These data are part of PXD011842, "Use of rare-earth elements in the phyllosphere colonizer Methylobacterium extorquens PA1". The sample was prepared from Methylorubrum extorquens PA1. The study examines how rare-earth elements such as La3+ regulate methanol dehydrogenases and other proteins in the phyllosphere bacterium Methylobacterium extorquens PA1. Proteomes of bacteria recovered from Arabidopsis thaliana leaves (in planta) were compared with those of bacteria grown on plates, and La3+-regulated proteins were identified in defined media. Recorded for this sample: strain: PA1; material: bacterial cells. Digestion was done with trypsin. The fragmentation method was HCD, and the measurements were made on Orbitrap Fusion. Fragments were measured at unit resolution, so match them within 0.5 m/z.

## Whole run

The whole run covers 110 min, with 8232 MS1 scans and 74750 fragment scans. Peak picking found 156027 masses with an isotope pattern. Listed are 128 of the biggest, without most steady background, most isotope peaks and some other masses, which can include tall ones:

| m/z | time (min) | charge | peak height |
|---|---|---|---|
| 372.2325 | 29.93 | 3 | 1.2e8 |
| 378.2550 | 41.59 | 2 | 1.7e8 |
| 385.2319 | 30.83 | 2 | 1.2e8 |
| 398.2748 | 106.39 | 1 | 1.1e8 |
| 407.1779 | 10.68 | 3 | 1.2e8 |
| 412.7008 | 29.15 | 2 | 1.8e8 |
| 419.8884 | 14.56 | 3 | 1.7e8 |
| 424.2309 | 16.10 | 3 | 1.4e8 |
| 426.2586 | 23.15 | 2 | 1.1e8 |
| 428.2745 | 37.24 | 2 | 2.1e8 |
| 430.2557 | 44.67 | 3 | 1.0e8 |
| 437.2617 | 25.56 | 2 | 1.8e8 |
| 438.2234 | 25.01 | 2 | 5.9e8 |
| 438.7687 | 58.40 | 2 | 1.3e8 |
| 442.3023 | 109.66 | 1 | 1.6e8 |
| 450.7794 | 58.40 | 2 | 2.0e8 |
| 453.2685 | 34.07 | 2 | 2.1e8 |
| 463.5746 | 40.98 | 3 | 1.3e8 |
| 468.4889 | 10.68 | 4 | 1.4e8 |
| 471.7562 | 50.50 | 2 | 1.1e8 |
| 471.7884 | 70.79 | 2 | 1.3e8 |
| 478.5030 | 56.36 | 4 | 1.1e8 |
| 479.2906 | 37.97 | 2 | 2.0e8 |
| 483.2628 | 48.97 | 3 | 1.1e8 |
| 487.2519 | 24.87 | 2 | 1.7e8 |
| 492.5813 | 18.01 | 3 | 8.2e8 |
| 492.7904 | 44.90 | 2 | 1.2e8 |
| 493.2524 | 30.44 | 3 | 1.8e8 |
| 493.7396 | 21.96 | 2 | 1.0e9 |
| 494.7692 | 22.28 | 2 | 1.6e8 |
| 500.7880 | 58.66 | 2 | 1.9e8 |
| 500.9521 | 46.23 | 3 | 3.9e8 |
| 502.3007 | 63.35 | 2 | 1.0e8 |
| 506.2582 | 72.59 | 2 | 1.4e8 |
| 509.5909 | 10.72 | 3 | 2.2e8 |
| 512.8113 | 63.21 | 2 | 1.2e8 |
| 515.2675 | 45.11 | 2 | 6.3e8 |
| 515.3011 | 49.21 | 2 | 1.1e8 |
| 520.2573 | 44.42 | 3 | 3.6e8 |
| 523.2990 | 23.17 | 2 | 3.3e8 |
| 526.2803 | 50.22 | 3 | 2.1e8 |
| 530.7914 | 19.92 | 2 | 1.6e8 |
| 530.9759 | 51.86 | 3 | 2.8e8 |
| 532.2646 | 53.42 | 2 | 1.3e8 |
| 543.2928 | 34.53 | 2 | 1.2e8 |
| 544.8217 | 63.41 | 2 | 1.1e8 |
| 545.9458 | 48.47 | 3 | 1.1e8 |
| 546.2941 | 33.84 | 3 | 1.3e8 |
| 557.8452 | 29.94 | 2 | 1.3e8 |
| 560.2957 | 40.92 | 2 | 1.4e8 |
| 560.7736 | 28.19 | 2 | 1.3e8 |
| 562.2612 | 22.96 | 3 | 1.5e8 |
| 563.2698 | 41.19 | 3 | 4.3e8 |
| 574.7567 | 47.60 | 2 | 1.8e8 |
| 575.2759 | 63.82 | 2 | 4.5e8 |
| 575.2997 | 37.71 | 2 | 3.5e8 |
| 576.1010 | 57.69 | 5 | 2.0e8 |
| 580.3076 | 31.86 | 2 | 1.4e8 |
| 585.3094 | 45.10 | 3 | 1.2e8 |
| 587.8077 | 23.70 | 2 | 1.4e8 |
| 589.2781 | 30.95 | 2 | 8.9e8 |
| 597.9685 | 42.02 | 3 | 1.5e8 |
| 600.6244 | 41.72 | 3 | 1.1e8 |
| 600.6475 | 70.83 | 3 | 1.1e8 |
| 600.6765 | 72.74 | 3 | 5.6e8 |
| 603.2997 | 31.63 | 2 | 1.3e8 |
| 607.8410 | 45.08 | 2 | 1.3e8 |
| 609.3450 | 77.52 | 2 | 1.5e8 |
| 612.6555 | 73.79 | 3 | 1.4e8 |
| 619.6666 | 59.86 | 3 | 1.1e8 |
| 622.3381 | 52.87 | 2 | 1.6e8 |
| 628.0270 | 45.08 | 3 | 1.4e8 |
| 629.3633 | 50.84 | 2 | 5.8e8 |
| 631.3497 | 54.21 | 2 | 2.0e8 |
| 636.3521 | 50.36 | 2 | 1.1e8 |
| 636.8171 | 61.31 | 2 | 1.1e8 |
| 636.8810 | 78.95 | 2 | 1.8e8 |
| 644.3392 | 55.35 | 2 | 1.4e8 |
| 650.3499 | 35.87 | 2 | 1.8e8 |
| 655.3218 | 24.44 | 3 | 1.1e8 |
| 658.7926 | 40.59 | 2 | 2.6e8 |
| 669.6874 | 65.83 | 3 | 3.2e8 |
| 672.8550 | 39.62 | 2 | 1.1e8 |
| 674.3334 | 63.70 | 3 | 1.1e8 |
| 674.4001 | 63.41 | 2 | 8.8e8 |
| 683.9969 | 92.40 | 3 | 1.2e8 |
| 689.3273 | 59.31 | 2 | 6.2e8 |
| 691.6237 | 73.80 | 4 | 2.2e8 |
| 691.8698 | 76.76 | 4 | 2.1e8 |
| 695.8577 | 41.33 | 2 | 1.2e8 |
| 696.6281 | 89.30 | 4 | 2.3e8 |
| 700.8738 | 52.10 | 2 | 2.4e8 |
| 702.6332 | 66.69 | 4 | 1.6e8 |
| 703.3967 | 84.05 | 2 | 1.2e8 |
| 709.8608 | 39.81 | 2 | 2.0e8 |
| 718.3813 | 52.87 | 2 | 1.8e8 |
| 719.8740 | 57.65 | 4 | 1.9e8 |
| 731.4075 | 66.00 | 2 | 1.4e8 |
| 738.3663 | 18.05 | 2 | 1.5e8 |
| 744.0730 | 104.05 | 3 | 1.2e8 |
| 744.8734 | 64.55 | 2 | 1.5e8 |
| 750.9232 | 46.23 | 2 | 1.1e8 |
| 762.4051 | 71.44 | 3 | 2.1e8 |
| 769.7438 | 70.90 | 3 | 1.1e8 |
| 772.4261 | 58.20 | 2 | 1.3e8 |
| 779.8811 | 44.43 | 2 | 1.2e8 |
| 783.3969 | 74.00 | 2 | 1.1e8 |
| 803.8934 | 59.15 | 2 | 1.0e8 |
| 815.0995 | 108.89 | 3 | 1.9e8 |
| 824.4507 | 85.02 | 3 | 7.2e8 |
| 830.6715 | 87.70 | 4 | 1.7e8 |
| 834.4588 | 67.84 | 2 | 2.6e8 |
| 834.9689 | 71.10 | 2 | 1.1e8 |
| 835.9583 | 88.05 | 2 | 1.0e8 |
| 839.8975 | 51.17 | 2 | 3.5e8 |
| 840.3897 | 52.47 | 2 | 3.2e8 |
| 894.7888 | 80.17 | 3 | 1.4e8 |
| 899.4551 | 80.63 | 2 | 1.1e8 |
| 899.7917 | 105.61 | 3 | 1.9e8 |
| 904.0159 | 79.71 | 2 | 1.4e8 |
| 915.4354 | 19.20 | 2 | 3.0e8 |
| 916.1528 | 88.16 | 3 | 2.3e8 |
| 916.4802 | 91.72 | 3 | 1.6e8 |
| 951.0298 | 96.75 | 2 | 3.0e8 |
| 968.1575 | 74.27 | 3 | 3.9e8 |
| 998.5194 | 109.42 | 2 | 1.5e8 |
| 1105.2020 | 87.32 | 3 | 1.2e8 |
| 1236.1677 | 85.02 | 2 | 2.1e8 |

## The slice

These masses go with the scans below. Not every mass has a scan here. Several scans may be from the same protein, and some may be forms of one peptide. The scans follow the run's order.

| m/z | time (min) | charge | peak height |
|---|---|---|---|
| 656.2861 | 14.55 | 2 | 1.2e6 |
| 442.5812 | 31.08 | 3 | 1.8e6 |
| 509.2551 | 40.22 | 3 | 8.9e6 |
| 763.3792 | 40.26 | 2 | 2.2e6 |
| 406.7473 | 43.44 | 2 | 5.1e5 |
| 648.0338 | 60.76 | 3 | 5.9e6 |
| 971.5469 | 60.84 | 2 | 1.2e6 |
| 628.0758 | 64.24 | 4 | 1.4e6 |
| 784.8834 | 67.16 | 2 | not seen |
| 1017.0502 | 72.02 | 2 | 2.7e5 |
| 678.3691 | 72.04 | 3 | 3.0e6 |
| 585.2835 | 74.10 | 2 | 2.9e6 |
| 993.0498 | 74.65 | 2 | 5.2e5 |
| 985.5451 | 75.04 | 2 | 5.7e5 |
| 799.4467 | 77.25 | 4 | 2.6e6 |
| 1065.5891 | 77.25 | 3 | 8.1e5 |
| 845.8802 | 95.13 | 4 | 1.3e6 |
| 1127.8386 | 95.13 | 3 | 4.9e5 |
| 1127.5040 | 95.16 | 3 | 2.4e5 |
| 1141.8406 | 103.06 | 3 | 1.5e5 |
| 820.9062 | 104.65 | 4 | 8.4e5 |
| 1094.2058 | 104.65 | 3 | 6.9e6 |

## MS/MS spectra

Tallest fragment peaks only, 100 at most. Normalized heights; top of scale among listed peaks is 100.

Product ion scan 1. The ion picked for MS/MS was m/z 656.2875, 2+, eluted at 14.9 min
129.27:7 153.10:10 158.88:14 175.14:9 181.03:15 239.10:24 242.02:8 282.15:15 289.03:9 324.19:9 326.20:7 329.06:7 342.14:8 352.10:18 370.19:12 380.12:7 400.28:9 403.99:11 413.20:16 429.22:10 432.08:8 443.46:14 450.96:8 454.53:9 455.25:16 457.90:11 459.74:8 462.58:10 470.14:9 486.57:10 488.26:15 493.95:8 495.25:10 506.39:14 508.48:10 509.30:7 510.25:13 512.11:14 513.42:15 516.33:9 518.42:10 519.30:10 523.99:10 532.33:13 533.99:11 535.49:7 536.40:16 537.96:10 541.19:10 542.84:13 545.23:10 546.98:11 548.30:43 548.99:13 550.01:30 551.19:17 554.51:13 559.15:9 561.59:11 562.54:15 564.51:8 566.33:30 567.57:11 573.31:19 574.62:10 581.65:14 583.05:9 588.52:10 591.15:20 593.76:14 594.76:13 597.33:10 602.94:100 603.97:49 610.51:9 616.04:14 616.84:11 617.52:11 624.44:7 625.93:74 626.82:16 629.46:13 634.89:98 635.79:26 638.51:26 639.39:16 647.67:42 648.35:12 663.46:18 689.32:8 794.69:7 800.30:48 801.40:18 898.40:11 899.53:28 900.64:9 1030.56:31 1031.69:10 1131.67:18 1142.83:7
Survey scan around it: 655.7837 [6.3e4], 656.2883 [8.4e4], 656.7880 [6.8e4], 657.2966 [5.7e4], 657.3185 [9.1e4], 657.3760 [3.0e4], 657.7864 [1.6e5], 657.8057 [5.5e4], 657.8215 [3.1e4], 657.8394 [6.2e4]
Best match: (carb)-HTMVHDQMNR
Estimated confidence: 80%
Other candidates: another sequence or form - 20%
Protein: Citrate synthase (gltA, A0A1S1NWJ6, Methylorubrum extorquens), if the peptide is right
Assigned peaks: 800.30 = y6 | 548.30 = y4 | 647.67 = parent-H2O²⁺ | 1030.56 = y8 | 566.33 = y9²⁺ | 899.53 = y7 | 663.46 = y5 | 801.40 = y6+i | 1131.67 = y9 | 413.20 = b3 | 181.03 = b1 | 282.15 = b2 | 1031.69 = y8+i | 153.10 = a1 | 175.14 = y1 | 900.64 = y7+i

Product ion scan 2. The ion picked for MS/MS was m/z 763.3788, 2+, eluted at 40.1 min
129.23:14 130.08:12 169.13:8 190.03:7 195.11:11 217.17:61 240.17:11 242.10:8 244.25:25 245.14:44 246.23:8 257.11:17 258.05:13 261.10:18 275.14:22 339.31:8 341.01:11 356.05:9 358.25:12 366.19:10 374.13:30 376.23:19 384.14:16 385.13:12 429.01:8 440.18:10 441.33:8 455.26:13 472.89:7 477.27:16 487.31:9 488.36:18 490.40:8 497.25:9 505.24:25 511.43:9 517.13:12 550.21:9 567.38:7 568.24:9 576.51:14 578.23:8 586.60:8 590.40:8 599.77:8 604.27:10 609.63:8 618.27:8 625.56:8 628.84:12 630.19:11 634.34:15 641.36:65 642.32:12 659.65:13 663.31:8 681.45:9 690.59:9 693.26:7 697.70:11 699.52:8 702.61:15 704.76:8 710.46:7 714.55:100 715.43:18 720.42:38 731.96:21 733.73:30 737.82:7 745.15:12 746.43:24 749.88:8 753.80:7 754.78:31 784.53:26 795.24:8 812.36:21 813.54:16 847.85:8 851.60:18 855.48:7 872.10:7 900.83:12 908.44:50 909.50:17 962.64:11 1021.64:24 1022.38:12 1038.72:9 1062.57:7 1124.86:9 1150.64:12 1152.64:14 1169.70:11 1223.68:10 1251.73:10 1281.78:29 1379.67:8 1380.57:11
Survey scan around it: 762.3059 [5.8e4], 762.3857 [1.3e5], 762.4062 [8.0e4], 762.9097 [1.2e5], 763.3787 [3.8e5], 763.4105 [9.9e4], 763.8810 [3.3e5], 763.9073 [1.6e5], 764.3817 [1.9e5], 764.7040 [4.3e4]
Best match: MLMEIGHPENVQK
Estimated confidence: 99%
Protein: Citrate synthase (gltA, A0A1S1NWJ6, Methylorubrum extorquens)
Assigned peaks: 714.55 = y6 | 641.36 = y11²⁺ | 217.17 = a2 | 908.44 = y8 | 245.14 = b2 | 754.78 = parent-H2O²⁺ | 374.13 = y3 | 1281.78 = y11 | 505.24 = b4 | 1021.64 = y9 | 275.14 = y2 | 812.36 = b7 | 376.23 = b3 | 715.43 = y6+i | 488.36 = y4 | 851.60 = y7 | 477.27 = a4 | 129.23 = y1-H2O | 1152.64 = b10 | 1150.64 = y10 | 358.25 = b3-H2O | 1251.73 = b11 | 487.31 = b4-H2O | 511.43 = y9²⁺ | 1038.72 = b9 | 618.27 = b5 | 1379.67 = b12 | 590.40 = a5

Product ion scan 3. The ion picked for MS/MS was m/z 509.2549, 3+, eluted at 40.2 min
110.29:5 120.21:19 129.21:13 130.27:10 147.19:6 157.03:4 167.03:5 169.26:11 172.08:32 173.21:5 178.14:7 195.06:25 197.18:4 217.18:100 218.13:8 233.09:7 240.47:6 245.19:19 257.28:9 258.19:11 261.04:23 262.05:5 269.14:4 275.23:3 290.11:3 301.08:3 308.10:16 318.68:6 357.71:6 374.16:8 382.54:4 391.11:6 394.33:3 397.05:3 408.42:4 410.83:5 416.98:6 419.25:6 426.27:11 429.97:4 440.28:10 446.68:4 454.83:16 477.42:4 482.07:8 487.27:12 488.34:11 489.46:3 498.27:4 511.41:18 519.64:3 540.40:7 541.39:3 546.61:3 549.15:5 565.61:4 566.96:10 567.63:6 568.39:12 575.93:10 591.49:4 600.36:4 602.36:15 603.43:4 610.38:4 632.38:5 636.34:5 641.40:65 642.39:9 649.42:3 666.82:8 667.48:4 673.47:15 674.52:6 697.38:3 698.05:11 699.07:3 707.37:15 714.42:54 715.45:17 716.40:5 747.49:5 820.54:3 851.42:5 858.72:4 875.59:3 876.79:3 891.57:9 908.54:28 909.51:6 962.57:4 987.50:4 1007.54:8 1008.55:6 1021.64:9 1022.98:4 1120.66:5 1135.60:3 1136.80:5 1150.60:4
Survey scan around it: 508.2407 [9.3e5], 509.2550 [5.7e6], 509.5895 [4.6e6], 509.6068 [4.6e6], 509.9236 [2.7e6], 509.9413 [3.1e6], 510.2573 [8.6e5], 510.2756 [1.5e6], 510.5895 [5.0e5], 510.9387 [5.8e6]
The same neutral mass as scan 2, at another charge and at about the same time. Shared peaks include scan 2's y3, y6, y7, y8, y9, y9²⁺, y10 and y11²⁺.
Best match: MLMEIGHPENVQK
Estimated confidence: 99%
Protein: Citrate synthase (gltA, A0A1S1NWJ6, Methylorubrum extorquens)
Assigned peaks: 217.18 = a2 | 641.40 = y11²⁺ | 714.42 = y6 | 908.54 = y8 | 245.19 = b2 | 511.41 = y9²⁺ | 715.45 = y6+i | 454.83 = y8²⁺ | 129.21 = y1-H2O | 487.27 = b4-H2O | 426.27 = y7²⁺ | 698.05 = y12²⁺ | 258.19 = y2-NH3 | 566.96 = y10-H2O²⁺ | 575.93 = y10²⁺ | 257.28 = y2-H2O | 1021.64 = y9 | 891.57 = b8-H2O or y8-NH3 | 374.16 = y3 | 147.19 = y1 | 357.71 = y6²⁺ | 851.42 = y7 | 1150.60 = y10 | 275.23 = y2

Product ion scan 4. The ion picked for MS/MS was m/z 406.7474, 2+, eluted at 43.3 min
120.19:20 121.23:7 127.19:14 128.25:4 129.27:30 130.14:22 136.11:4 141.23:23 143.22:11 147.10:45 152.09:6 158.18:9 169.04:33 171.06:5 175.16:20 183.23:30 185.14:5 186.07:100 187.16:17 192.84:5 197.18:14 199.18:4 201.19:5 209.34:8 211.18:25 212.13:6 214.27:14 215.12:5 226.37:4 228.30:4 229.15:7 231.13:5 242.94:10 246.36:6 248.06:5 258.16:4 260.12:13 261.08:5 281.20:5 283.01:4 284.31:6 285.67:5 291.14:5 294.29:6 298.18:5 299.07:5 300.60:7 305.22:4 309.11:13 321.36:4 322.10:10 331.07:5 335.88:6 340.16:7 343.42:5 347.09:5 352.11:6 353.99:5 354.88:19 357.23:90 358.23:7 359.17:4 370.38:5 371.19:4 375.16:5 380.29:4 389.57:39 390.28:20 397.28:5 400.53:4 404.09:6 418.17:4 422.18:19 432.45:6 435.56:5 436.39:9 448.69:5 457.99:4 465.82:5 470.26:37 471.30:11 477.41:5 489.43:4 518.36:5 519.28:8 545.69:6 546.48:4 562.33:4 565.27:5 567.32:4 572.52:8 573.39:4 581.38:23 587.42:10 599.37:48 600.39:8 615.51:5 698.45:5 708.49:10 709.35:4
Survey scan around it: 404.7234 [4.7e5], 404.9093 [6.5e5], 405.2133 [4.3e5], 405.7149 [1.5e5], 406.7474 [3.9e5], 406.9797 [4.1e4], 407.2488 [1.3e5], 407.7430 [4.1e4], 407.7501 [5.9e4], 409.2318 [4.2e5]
Best match: NVELPIK
Estimated confidence: 90%
Protein: Citrate synthase (gltA, A0A1S1NWJ6, Methylorubrum extorquens)
Assigned peaks: 186.07 = a2 | 357.23 = y3 | 599.37 = y5 | 147.10 = y1 | 470.26 = y4 | 581.38 = y5-H2O | 260.12 = y2 | 471.30 = y4+i | 600.39 = y5+i | 358.23 = y3+i | 340.16 = y3-NH3 | 698.45 = y6

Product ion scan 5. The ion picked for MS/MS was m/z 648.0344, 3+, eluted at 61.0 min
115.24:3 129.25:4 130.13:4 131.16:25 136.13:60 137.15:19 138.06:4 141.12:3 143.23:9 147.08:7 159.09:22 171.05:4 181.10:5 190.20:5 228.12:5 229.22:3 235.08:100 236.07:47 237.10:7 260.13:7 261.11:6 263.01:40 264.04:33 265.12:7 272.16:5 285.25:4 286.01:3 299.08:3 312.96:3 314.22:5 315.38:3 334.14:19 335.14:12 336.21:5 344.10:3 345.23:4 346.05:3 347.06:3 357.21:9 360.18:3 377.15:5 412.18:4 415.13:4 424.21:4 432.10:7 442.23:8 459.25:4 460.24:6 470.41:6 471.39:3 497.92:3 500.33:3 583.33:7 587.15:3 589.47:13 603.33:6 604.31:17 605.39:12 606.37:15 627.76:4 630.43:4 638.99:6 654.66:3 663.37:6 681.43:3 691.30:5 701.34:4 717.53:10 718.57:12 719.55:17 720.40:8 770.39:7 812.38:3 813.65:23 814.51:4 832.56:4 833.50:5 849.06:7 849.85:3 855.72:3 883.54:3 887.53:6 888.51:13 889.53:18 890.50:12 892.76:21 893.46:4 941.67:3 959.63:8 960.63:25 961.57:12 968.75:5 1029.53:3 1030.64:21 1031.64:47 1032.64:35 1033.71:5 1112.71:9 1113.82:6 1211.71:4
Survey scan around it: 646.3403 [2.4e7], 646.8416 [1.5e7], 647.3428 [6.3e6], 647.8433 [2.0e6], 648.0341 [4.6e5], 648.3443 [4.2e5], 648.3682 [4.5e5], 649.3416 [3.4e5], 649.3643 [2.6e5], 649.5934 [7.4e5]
Relative to scan 4, the neutral mass is about 1129.60 Da heavier. Recurring here: that scan's y1, y2, y3 and y4.
Best match: SASASTIIVGDKNVELPIK
Estimated confidence: 99%
Protein: Citrate synthase (gltA, A0A1S1NWJ6, Methylorubrum extorquens)
Assigned peaks: 131.16 = a2 | 813.65 = y15²⁺ | 159.09 = b2 | 892.76 = y17²⁺ | 889.53 = b18-H2O²⁺ | 719.55 = y13²⁺ | 606.37 = y11²⁺ | 357.21 = y3 | 1112.71 = y10 | 849.06 = y16²⁺ | 260.13 = y2 | 147.08 = y1 | 887.53 = b10 | 1113.82 = y10+i | 470.41 = y4 | 228.12 = b3-H2O | 1211.71 = y11

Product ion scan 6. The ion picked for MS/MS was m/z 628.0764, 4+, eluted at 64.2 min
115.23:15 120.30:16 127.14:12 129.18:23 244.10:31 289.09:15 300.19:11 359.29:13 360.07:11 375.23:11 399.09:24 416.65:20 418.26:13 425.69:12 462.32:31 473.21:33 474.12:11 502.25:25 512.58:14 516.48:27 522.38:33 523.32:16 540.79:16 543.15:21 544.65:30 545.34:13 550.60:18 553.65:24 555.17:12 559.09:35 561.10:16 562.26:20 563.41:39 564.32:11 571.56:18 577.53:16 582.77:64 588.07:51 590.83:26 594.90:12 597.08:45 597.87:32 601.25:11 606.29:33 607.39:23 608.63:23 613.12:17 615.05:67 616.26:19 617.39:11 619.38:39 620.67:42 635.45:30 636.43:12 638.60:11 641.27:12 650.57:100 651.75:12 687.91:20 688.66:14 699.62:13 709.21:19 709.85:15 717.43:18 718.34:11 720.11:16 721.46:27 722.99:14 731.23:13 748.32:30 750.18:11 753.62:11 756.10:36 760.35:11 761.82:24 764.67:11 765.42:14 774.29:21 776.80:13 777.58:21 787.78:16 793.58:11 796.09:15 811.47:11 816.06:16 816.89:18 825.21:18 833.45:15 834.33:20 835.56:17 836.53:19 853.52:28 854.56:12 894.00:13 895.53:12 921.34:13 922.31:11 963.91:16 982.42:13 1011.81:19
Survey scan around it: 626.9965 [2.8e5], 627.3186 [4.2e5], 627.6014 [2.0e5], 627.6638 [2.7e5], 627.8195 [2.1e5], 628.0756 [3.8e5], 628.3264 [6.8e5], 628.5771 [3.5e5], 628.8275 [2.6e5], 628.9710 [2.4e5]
Best match: ALDK(carb)IFILHADHEQNASTSTVR
Estimated confidence: 60%
Other candidates: (carb)-ALDKIFILHADHEQNASTSTVR - 5%; another sequence or form - 35%
Too few site-determining ions to place the modification firmly.
Protein: Citrate synthase (gltA, A0A1S1NWJ6, Methylorubrum extorquens), if the peptide is right
Assigned peaks (best match): 650.57 = y6 | 597.08 = b15³⁺ | 563.41 = y5 | 559.09 = b14³⁺ | 462.32 = y4 | 721.46 = y7 | 774.29 = b13²⁺ | 120.30 = immonium F | 833.45 = y15²⁺ | 651.75 = y6+i | 641.27 = b11²⁺ | 300.19 = b3 | 564.32 = y5+i | 375.23 = y3

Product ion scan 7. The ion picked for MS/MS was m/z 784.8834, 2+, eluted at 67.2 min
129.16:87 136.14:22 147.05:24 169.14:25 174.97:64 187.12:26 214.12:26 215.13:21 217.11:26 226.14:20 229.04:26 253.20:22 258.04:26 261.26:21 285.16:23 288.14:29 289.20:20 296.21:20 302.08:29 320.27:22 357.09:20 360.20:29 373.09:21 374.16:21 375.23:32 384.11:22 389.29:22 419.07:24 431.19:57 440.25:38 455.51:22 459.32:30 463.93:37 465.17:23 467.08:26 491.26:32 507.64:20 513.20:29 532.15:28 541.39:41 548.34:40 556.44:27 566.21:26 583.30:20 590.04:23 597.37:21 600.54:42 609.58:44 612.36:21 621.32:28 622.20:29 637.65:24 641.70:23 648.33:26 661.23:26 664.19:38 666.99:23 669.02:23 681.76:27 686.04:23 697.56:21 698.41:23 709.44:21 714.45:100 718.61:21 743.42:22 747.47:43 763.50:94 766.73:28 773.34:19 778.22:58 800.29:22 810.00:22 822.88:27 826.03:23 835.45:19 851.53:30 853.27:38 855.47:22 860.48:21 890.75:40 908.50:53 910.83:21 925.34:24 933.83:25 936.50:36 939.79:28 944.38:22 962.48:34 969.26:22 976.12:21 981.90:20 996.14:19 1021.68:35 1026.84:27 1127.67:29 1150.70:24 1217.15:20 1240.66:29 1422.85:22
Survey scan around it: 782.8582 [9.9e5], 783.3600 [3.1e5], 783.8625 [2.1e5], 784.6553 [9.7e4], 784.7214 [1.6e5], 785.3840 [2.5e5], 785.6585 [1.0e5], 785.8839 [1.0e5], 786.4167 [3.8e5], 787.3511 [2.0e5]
Against scan 2, this peptide measures about 43.01 Da heavier. The peaks in common include scan 2's y6, y7, y8, y9 and y10. Shifted by that mass: scan 2's b2 to 288.14, b4 to 548.34, b5 to 661.23, b7 to 855.47, b12 to 1422.85.
Best match: (carb)-MLMEIGHPENVQK
Estimated confidence: 85%
Other candidates: another sequence or form - 15%
Protein: Citrate synthase (gltA, A0A1S1NWJ6, Methylorubrum extorquens)
Assigned peaks: 714.45 = y6 | 129.16 = y1-H2O | 908.50 = y8 | 541.39 = b9²⁺ | 548.34 = b4 | 1021.68 = y9 | 851.53 = y7 | 288.14 = b2 | 661.23 = b5 | 1150.70 = y10 | 147.05 = a1 or y1 | 855.47 = b7 | 1422.85 = b12

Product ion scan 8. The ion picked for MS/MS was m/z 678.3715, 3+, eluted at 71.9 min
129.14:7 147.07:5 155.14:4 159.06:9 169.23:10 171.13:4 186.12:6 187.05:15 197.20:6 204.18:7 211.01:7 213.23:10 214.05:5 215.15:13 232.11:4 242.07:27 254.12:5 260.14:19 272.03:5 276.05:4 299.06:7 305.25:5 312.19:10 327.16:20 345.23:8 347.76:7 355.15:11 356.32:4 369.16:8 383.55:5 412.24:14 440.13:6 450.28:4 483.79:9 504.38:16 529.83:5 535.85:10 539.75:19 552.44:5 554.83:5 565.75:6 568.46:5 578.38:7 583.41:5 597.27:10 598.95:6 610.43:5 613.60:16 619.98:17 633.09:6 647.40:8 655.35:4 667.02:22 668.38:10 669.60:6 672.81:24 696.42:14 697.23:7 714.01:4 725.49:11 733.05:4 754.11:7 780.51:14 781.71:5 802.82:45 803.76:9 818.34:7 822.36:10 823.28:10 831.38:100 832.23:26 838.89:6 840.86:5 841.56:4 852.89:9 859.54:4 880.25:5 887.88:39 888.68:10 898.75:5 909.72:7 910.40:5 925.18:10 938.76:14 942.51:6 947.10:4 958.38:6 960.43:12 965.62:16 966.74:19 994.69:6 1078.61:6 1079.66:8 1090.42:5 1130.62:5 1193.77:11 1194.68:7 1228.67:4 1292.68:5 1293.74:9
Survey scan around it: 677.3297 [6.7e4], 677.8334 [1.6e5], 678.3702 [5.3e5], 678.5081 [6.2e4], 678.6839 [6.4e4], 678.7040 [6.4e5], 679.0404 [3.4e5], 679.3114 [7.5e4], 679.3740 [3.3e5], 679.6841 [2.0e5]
Best match: TGTIGPDVVDIGKLYAQTGK
Estimated confidence: 99%
Protein: Citrate synthase (gltA, A0A1S1NWJ6, Methylorubrum extorquens)
Assigned peaks: 831.38 = y16²⁺ | 802.82 = y15²⁺ | 887.88 = y17²⁺ | 672.81 = parent-H2O³⁺ | 539.75 = y10²⁺ | 966.74 = y19²⁺ | 260.14 = b3 | 504.38 = y5 | 965.62 = y9 | 412.24 = b5-H2O | 696.42 = y13²⁺ | 780.51 = y7 | 1193.77 = y11 | 597.27 = y11²⁺ | 159.06 = b2 | 204.18 = y2 | 1194.68 = y11+i | 754.11 = y14²⁺ | 129.14 = y1-H2O | 1078.61 = y10 | 305.25 = y3 | 232.11 = a3

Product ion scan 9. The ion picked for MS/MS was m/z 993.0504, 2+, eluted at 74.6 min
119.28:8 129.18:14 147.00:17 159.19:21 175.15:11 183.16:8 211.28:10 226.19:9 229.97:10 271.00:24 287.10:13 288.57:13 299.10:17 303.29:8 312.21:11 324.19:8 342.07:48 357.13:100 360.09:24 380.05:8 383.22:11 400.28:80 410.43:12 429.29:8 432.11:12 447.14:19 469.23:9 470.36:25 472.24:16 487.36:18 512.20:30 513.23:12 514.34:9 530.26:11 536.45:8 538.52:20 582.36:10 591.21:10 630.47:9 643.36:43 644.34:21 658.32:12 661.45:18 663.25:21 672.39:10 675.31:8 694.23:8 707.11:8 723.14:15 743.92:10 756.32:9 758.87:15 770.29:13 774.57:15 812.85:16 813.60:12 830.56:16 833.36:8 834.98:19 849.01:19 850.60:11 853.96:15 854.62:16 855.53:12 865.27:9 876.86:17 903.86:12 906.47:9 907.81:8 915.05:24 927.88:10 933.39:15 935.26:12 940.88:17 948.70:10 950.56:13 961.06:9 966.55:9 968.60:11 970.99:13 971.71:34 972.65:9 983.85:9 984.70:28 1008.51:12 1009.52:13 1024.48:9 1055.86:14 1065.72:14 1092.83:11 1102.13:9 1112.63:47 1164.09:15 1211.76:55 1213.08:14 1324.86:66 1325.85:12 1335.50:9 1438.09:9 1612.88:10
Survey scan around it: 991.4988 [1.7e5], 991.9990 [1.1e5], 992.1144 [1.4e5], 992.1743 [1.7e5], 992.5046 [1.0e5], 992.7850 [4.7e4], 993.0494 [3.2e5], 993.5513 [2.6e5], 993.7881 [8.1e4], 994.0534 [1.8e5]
Against scan 5, the neutral mass is about 43.00 Da heavier. The peaks in common include scan 5's y1, y3, y4, y10, y11 and y16²⁺.
Best match: (carb)-SASASTIIVGDKNVELPIK
Estimated confidence: 80%
Other candidates: another sequence or form - 20%
Protein: Citrate synthase (gltA, A0A1S1NWJ6, Methylorubrum extorquens), if the peptide is right
Assigned peaks: 357.13 = y3 | 1324.86 = y12 | 1211.76 = y11 | 342.07 = b4-H2O | 1112.63 = y10 | 643.36 = b7-H2O | 470.36 = y4 | 360.09 = b4 | 271.00 = b3-H2O | 644.34 = b7-H2O+i | 849.01 = y16²⁺ | 447.14 = b5 | 661.45 = b7 | 147.00 = y1 | 774.57 = b8 | 129.18 = y1-H2O | 1325.85 = y12+i | 530.26 = b6-H2O | 582.36 = y5-NH3 | 756.32 = b8-H2O | 1438.09 = y13 | 429.29 = b5-H2O

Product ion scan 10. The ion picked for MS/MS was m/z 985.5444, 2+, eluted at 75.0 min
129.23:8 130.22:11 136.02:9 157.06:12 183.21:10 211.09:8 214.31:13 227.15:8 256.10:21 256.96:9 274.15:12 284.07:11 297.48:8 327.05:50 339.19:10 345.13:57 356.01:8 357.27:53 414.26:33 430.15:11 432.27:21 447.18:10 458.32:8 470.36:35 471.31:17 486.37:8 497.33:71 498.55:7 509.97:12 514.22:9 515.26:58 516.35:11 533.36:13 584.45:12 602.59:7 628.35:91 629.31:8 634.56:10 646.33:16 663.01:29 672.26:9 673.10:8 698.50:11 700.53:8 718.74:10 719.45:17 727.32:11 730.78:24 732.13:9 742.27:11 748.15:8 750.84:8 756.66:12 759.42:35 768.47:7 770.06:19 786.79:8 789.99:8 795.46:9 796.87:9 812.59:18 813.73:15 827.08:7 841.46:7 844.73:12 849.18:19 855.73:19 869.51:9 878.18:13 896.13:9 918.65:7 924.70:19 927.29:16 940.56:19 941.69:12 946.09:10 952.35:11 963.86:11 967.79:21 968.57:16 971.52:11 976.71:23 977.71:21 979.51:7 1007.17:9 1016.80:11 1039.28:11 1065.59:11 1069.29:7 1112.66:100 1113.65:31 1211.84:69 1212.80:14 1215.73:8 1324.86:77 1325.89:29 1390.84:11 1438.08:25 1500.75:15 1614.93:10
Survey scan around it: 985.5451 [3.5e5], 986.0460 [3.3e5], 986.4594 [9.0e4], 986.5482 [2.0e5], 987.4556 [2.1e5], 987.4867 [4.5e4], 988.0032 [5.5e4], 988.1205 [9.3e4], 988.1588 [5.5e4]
Against scan 5, the neutral mass is about 27.99 Da heavier. Shared peaks include scan 5's y3, y4, y10, y11, y13²⁺ and y16²⁺.
Best match: (fo)-SASASTIIVGDKNVELPIK
Estimated confidence: 90%
Protein: Citrate synthase (gltA, A0A1S1NWJ6, Methylorubrum extorquens)
Assigned peaks: 1112.66 = y10 | 628.35 = b7-H2O | 1324.86 = y12 | 1211.84 = y11 | 515.26 = b6-H2O | 345.13 = b4 | 357.27 = y3 | 327.05 = b4-H2O | 759.42 = b8 | 470.36 = y4 | 414.26 = b5-H2O | 1113.65 = y10+i | 663.01 = y12²⁺ | 1325.89 = y12+i | 976.71 = parent-H2O²⁺ | 256.10 = b3-H2O | 432.27 = b5 | 940.56 = y8 | 770.06 = y14²⁺ | 849.18 = y16²⁺ | 812.59 = y7 | 719.45 = y13²⁺ | 646.33 = b7 | 1500.75 = b15 | 1212.80 = y11+i | 533.36 = b6 | 941.69 = y8+i | 274.15 = b3 | 698.50 = y6 | 516.35 = b6-H2O+i | 339.19 = y3-H2O | 795.46 = y7-NH3 | 129.23 = y1-H2O | 750.84 = b15²⁺ | 841.46 = b9-NH3

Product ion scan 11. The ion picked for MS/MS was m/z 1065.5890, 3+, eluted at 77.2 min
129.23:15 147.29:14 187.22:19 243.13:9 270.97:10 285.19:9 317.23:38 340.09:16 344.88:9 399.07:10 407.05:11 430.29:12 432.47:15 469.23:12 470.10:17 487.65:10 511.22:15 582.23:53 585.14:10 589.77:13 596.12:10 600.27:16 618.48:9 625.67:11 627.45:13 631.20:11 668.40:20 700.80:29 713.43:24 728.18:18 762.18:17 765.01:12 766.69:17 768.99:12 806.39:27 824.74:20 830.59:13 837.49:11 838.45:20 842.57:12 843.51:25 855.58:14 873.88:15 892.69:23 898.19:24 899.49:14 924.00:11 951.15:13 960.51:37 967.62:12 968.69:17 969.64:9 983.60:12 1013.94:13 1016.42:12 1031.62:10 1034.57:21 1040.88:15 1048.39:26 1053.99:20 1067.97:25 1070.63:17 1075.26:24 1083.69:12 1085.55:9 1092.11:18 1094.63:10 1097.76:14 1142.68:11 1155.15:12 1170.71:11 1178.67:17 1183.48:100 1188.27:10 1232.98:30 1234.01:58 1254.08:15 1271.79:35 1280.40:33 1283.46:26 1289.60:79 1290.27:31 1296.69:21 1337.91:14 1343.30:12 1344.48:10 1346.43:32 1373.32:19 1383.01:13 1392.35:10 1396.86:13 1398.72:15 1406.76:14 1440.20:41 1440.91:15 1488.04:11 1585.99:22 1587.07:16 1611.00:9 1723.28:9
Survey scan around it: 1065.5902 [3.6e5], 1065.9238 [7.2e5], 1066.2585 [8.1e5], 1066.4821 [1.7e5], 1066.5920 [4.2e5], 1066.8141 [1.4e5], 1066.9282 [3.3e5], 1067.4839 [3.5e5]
Best match: SASASTIIVGDKNVELPIKTGTIGPDVVDIGK
Estimated confidence: 99%
Protein: Citrate synthase (gltA, A0A1S1NWJ6, Methylorubrum extorquens)
Assigned peaks: 1183.48 = y23²⁺ | 1289.60 = y25²⁺ | 1440.20 = y28²⁺ or b29²⁺ | 317.23 = y3 or b4 | 960.51 = y28³⁺ or b29³⁺ | 1271.79 = y13 | 1280.40 = y25-H2O²⁺ | 1232.98 = y24²⁺ | 1283.46 = b26²⁺ | 713.43 = b8-H2O | 1585.99 = b16 | 187.22 = y2-NH3 | 1092.11 = b22²⁺ | 1587.07 = b16+i | 432.47 = y4 | 129.23 = y1-H2O | 899.49 = y9 | 147.29 = y1 | 830.59 = b9 | 842.57 = y8 | 1170.71 = y12 | 618.48 = b7

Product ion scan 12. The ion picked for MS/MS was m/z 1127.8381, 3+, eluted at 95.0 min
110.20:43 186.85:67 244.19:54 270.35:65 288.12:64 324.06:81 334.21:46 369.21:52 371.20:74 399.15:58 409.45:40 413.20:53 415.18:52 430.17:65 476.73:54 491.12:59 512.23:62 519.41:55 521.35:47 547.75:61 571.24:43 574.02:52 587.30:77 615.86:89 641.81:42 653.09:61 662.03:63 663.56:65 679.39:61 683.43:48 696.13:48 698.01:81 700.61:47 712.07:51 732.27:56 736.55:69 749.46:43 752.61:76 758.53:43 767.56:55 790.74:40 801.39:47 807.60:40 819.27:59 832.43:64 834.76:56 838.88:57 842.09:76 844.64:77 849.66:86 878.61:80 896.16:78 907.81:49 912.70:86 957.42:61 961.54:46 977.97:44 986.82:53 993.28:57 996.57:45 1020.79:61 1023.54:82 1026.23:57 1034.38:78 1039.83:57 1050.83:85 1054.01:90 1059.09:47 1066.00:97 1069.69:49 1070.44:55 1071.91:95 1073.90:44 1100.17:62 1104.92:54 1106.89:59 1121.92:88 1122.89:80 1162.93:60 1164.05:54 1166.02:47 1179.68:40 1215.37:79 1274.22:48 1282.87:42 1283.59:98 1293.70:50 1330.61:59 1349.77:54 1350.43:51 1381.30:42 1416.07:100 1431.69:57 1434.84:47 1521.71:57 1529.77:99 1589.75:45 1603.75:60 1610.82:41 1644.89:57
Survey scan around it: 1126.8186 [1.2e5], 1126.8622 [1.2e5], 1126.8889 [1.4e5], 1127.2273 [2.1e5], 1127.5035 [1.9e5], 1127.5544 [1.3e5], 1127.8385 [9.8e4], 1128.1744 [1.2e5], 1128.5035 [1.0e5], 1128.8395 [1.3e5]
Best match: DAHPMAVMVAC(cam)VGALSAFYHDSTDISDESQR via the M+1 peak
Estimated confidence: 85%
Other candidates: another sequence or form - 15%
Protein: Citrate synthase (gltA, A0A1S1NWJ6, Methylorubrum extorquens)
Assigned peaks: 1023.54 = b10 | 324.06 = b3 | 1215.37 = y22²⁺ | 1603.75 = b30²⁺ | 1431.69 = b27²⁺ | 519.41 = y4 | 1274.22 = b24²⁺ | 1166.02 = b22²⁺ | 996.57 = b19²⁺ | 110.20 = immonium H | 1610.82 = b16 | 1179.68 = y21²⁺

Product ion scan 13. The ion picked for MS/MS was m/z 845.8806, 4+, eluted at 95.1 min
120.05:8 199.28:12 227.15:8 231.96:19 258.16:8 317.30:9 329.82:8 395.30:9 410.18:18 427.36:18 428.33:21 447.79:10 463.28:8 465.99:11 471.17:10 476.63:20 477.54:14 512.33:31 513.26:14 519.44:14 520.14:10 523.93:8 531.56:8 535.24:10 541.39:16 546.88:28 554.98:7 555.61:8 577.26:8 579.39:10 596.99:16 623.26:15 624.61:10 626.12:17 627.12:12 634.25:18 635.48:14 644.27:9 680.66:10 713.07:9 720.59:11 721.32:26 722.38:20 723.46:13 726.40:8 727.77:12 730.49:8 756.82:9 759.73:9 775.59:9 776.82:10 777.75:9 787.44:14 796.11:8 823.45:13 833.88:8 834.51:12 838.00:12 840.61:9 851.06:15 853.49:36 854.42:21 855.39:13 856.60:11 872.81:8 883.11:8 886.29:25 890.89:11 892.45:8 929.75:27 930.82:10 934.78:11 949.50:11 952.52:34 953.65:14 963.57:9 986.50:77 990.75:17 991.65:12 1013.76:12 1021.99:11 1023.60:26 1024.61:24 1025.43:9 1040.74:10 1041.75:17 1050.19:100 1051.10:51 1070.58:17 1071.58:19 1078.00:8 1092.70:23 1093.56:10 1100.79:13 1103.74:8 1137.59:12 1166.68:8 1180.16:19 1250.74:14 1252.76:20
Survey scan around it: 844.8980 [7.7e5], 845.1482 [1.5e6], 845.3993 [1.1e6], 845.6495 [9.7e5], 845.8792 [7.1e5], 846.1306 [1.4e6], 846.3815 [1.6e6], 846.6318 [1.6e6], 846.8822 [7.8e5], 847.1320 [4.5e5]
Best match: DAHPMAVMVAC(cam)VGALSAFYHDSTDISDESQR
Estimated confidence: 99%
Protein: Citrate synthase (gltA, A0A1S1NWJ6, Methylorubrum extorquens)
Assigned peaks: 1050.19 = y19²⁺ | 853.49 = b8 | 952.52 = b9 | 512.33 = b10²⁺ | 929.75 = y16²⁺ | 1023.60 = b10 | 721.32 = y6 | 886.29 = y15²⁺ | 854.42 = b8+i | 1252.76 = y11 | 427.36 = b8²⁺ | 634.25 = y5 | 623.26 = b6 | 519.44 = y4 | 953.65 = b9+i | 1137.59 = y10 | 834.51 = y7 | 949.50 = y8 | 120.05 = immonium F

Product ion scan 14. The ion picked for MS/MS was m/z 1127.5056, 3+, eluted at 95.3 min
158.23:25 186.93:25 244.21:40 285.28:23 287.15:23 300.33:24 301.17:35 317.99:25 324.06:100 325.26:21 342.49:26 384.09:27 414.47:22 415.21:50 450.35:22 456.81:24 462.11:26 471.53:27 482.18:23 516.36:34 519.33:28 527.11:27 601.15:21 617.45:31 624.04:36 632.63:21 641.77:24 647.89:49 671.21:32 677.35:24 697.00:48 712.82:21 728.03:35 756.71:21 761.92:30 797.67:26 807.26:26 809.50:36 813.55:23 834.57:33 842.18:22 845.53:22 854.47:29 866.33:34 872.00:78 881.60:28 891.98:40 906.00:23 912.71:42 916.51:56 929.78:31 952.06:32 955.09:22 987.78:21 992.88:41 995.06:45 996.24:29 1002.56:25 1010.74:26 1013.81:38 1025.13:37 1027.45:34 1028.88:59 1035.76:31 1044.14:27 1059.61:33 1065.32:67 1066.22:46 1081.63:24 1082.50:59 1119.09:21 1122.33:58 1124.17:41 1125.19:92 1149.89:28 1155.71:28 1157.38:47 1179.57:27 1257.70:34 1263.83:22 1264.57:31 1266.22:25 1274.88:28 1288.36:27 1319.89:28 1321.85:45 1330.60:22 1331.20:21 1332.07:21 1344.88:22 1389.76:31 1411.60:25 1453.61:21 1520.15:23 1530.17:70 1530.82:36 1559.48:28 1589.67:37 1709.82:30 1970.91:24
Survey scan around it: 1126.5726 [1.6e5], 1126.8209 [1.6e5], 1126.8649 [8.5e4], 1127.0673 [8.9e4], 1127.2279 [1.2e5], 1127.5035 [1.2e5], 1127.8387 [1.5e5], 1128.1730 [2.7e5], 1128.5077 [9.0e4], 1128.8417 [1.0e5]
The same neutral mass as scan 13, in a different charge state and at about the same time. Shared peaks include that scan's y4, y7 and y16²⁺.
Best match: DAHPMAVMVAC(cam)VGALSAFYHDSTDISDESQR
Estimated confidence: 95%
Protein: Citrate synthase (gltA, A0A1S1NWJ6, Methylorubrum extorquens)
Assigned peaks: 324.06 = b3 | 1065.32 = b20²⁺ | 1122.33 = b21²⁺ | 916.51 = b26³⁺ | 1530.82 = b29-H2O²⁺ | 834.57 = y7 | 929.78 = y16²⁺ | 1264.57 = y23²⁺ | 1389.76 = y12 | 519.33 = y4 | 1179.57 = y21²⁺ | 186.93 = b2 | 317.99 = y5²⁺ | 641.77 = b12²⁺ | 1970.91 = y17 | 1520.15 = y28-H2O²⁺ | 906.00 = b18-H2O²⁺ | 955.09 = b27³⁺ | 987.78 = y27³⁺ or b19-H2O²⁺

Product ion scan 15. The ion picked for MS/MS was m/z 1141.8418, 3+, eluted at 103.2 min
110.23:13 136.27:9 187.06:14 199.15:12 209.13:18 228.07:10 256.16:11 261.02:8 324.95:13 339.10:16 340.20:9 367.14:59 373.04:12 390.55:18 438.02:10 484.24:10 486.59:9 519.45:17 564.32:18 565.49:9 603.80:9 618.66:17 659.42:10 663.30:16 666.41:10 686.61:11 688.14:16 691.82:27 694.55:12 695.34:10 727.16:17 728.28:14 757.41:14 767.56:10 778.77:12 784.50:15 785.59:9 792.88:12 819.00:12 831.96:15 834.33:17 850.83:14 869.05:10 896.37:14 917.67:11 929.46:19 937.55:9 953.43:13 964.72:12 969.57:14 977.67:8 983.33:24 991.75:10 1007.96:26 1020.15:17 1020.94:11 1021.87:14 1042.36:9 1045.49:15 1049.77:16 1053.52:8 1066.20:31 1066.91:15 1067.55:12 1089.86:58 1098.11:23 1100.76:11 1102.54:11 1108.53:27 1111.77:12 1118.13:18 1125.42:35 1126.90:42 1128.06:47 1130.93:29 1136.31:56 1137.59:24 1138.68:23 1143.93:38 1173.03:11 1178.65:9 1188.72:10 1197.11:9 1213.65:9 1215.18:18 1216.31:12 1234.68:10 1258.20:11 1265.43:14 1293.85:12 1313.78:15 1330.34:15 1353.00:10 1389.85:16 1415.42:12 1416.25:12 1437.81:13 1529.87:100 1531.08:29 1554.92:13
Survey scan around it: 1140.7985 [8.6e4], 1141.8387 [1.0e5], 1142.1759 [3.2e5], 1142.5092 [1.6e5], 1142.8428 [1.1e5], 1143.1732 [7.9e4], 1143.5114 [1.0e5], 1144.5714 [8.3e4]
Best match: unknown

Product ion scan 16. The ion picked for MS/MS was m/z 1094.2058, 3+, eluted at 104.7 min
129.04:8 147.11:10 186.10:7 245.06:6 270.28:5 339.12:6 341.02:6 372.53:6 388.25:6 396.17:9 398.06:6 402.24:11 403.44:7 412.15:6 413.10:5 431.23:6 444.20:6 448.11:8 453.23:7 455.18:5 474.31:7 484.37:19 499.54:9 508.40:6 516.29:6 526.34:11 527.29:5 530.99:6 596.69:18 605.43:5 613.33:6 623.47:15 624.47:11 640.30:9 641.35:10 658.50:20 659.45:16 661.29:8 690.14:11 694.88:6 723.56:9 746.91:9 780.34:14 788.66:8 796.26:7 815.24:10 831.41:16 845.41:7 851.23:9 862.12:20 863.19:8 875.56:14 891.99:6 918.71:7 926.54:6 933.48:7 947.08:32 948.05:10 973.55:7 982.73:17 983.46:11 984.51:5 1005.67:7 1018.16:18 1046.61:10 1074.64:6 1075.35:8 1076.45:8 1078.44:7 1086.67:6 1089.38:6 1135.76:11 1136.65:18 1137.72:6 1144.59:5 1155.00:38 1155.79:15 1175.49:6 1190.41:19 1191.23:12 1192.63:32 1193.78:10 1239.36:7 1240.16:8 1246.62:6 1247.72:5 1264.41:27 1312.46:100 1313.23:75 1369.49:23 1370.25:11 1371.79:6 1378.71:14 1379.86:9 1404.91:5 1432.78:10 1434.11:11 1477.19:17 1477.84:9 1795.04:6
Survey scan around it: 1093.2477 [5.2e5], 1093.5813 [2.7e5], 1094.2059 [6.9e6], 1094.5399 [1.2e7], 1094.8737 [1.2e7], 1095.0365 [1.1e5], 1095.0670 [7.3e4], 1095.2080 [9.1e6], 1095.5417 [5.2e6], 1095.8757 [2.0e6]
Best match: LAGSSGANPFAC(cam)IAAGIAC(cam)LWGPAHGGANEAALK
Estimated confidence: 99%
Protein: Citrate synthase (gltA, A0A1S1NWJ6, Methylorubrum extorquens)
Assigned peaks: 1312.46 = y26²⁺ | 1155.00 = y23²⁺ | 1192.63 = y13 | 947.08 = y19²⁺ | 1369.49 = y27²⁺ | 862.12 = y17²⁺ | 658.50 = b8 | 1190.41 = y24²⁺ | 484.37 = y10²⁺ | 1018.16 = y21²⁺ | 1477.19 = y30²⁺ | 982.73 = y20²⁺ | 1378.71 = y14 | 780.34 = b17²⁺ | 690.14 = y14²⁺ | 526.34 = b7-H2O | 1135.76 = y12 | 402.24 = y4 | 815.24 = b18²⁺ | 147.11 = y1 | 1193.78 = y13+i | 641.35 = b8-NH3 | 723.56 = b16²⁺ | 640.30 = b8-H2O | 1379.86 = y14+i | 129.04 = y1-H2O | 918.71 = y18²⁺ | 973.55 = b11 | 388.25 = a5 | 1074.64 = y22²⁺ | 1371.79 = b15-NH3 | 516.29 = a7 | 1246.62 = b13 | 1247.72 = b13+i | 455.18 = b6-H2O | 1404.91 = y28²⁺

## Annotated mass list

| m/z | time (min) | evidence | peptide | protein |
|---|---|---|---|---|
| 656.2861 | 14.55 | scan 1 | (carb)-HTMVHDQMNR (uncertain) | gltA, if the peptide is right |
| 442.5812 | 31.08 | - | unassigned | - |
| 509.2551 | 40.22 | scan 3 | MLMEIGHPENVQK | gltA |
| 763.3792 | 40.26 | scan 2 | MLMEIGHPENVQK | gltA |
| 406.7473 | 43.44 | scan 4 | NVELPIK | gltA |
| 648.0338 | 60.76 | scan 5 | SASASTIIVGDKNVELPIK | gltA |
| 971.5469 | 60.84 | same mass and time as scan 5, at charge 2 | SASASTIIVGDKNVELPIK | gltA |
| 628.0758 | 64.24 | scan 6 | ALDK(carb)IFILHADHEQNASTSTVR (uncertain) | gltA, if the peptide is right |
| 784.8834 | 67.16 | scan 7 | (carb)-MLMEIGHPENVQK | gltA |
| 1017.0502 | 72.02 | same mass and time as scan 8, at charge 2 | TGTIGPDVVDIGKLYAQTGK | gltA |
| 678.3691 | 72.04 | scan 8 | TGTIGPDVVDIGKLYAQTGK | gltA |
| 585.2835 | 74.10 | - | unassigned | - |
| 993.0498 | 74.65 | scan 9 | (carb)-SASASTIIVGDKNVELPIK (uncertain) | gltA, if the peptide is right |
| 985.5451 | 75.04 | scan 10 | (fo)-SASASTIIVGDKNVELPIK | gltA |
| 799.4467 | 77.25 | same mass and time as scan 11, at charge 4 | SASASTIIVGDKNVELPIKTGTIGPDVVDIGK | gltA |
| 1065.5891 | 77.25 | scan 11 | SASASTIIVGDKNVELPIKTGTIGPDVVDIGK | gltA |
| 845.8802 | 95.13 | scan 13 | DAHPMAVMVAC(cam)VGALSAFYHDSTDISDESQR | gltA |
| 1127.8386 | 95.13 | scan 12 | DAHPMAVMVAC(cam)VGALSAFYHDSTDISDESQR via the M+1 peak | gltA |
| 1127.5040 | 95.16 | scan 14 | DAHPMAVMVAC(cam)VGALSAFYHDSTDISDESQR | gltA |
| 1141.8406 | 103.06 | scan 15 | unassigned | - |
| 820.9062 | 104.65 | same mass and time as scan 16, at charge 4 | LAGSSGANPFAC(cam)IAAGIAC(cam)LWGPAHGGANEAALK | gltA |
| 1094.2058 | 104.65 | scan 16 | LAGSSGANPFAC(cam)IAAGIAC(cam)LWGPAHGGANEAALK | gltA |

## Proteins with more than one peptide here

- Scans 2, 3, 4, 5, 7, 8, 10, 11, 12, 13, 14 and 16: 7 peptides of Citrate synthase (gltA, A0A1S1NWJ6, Methylorubrum extorquens). These scans cover residues 2-40, 128-158 and 241-287 of its 429 residues. Scans 1, 6 and 9 may belong here too.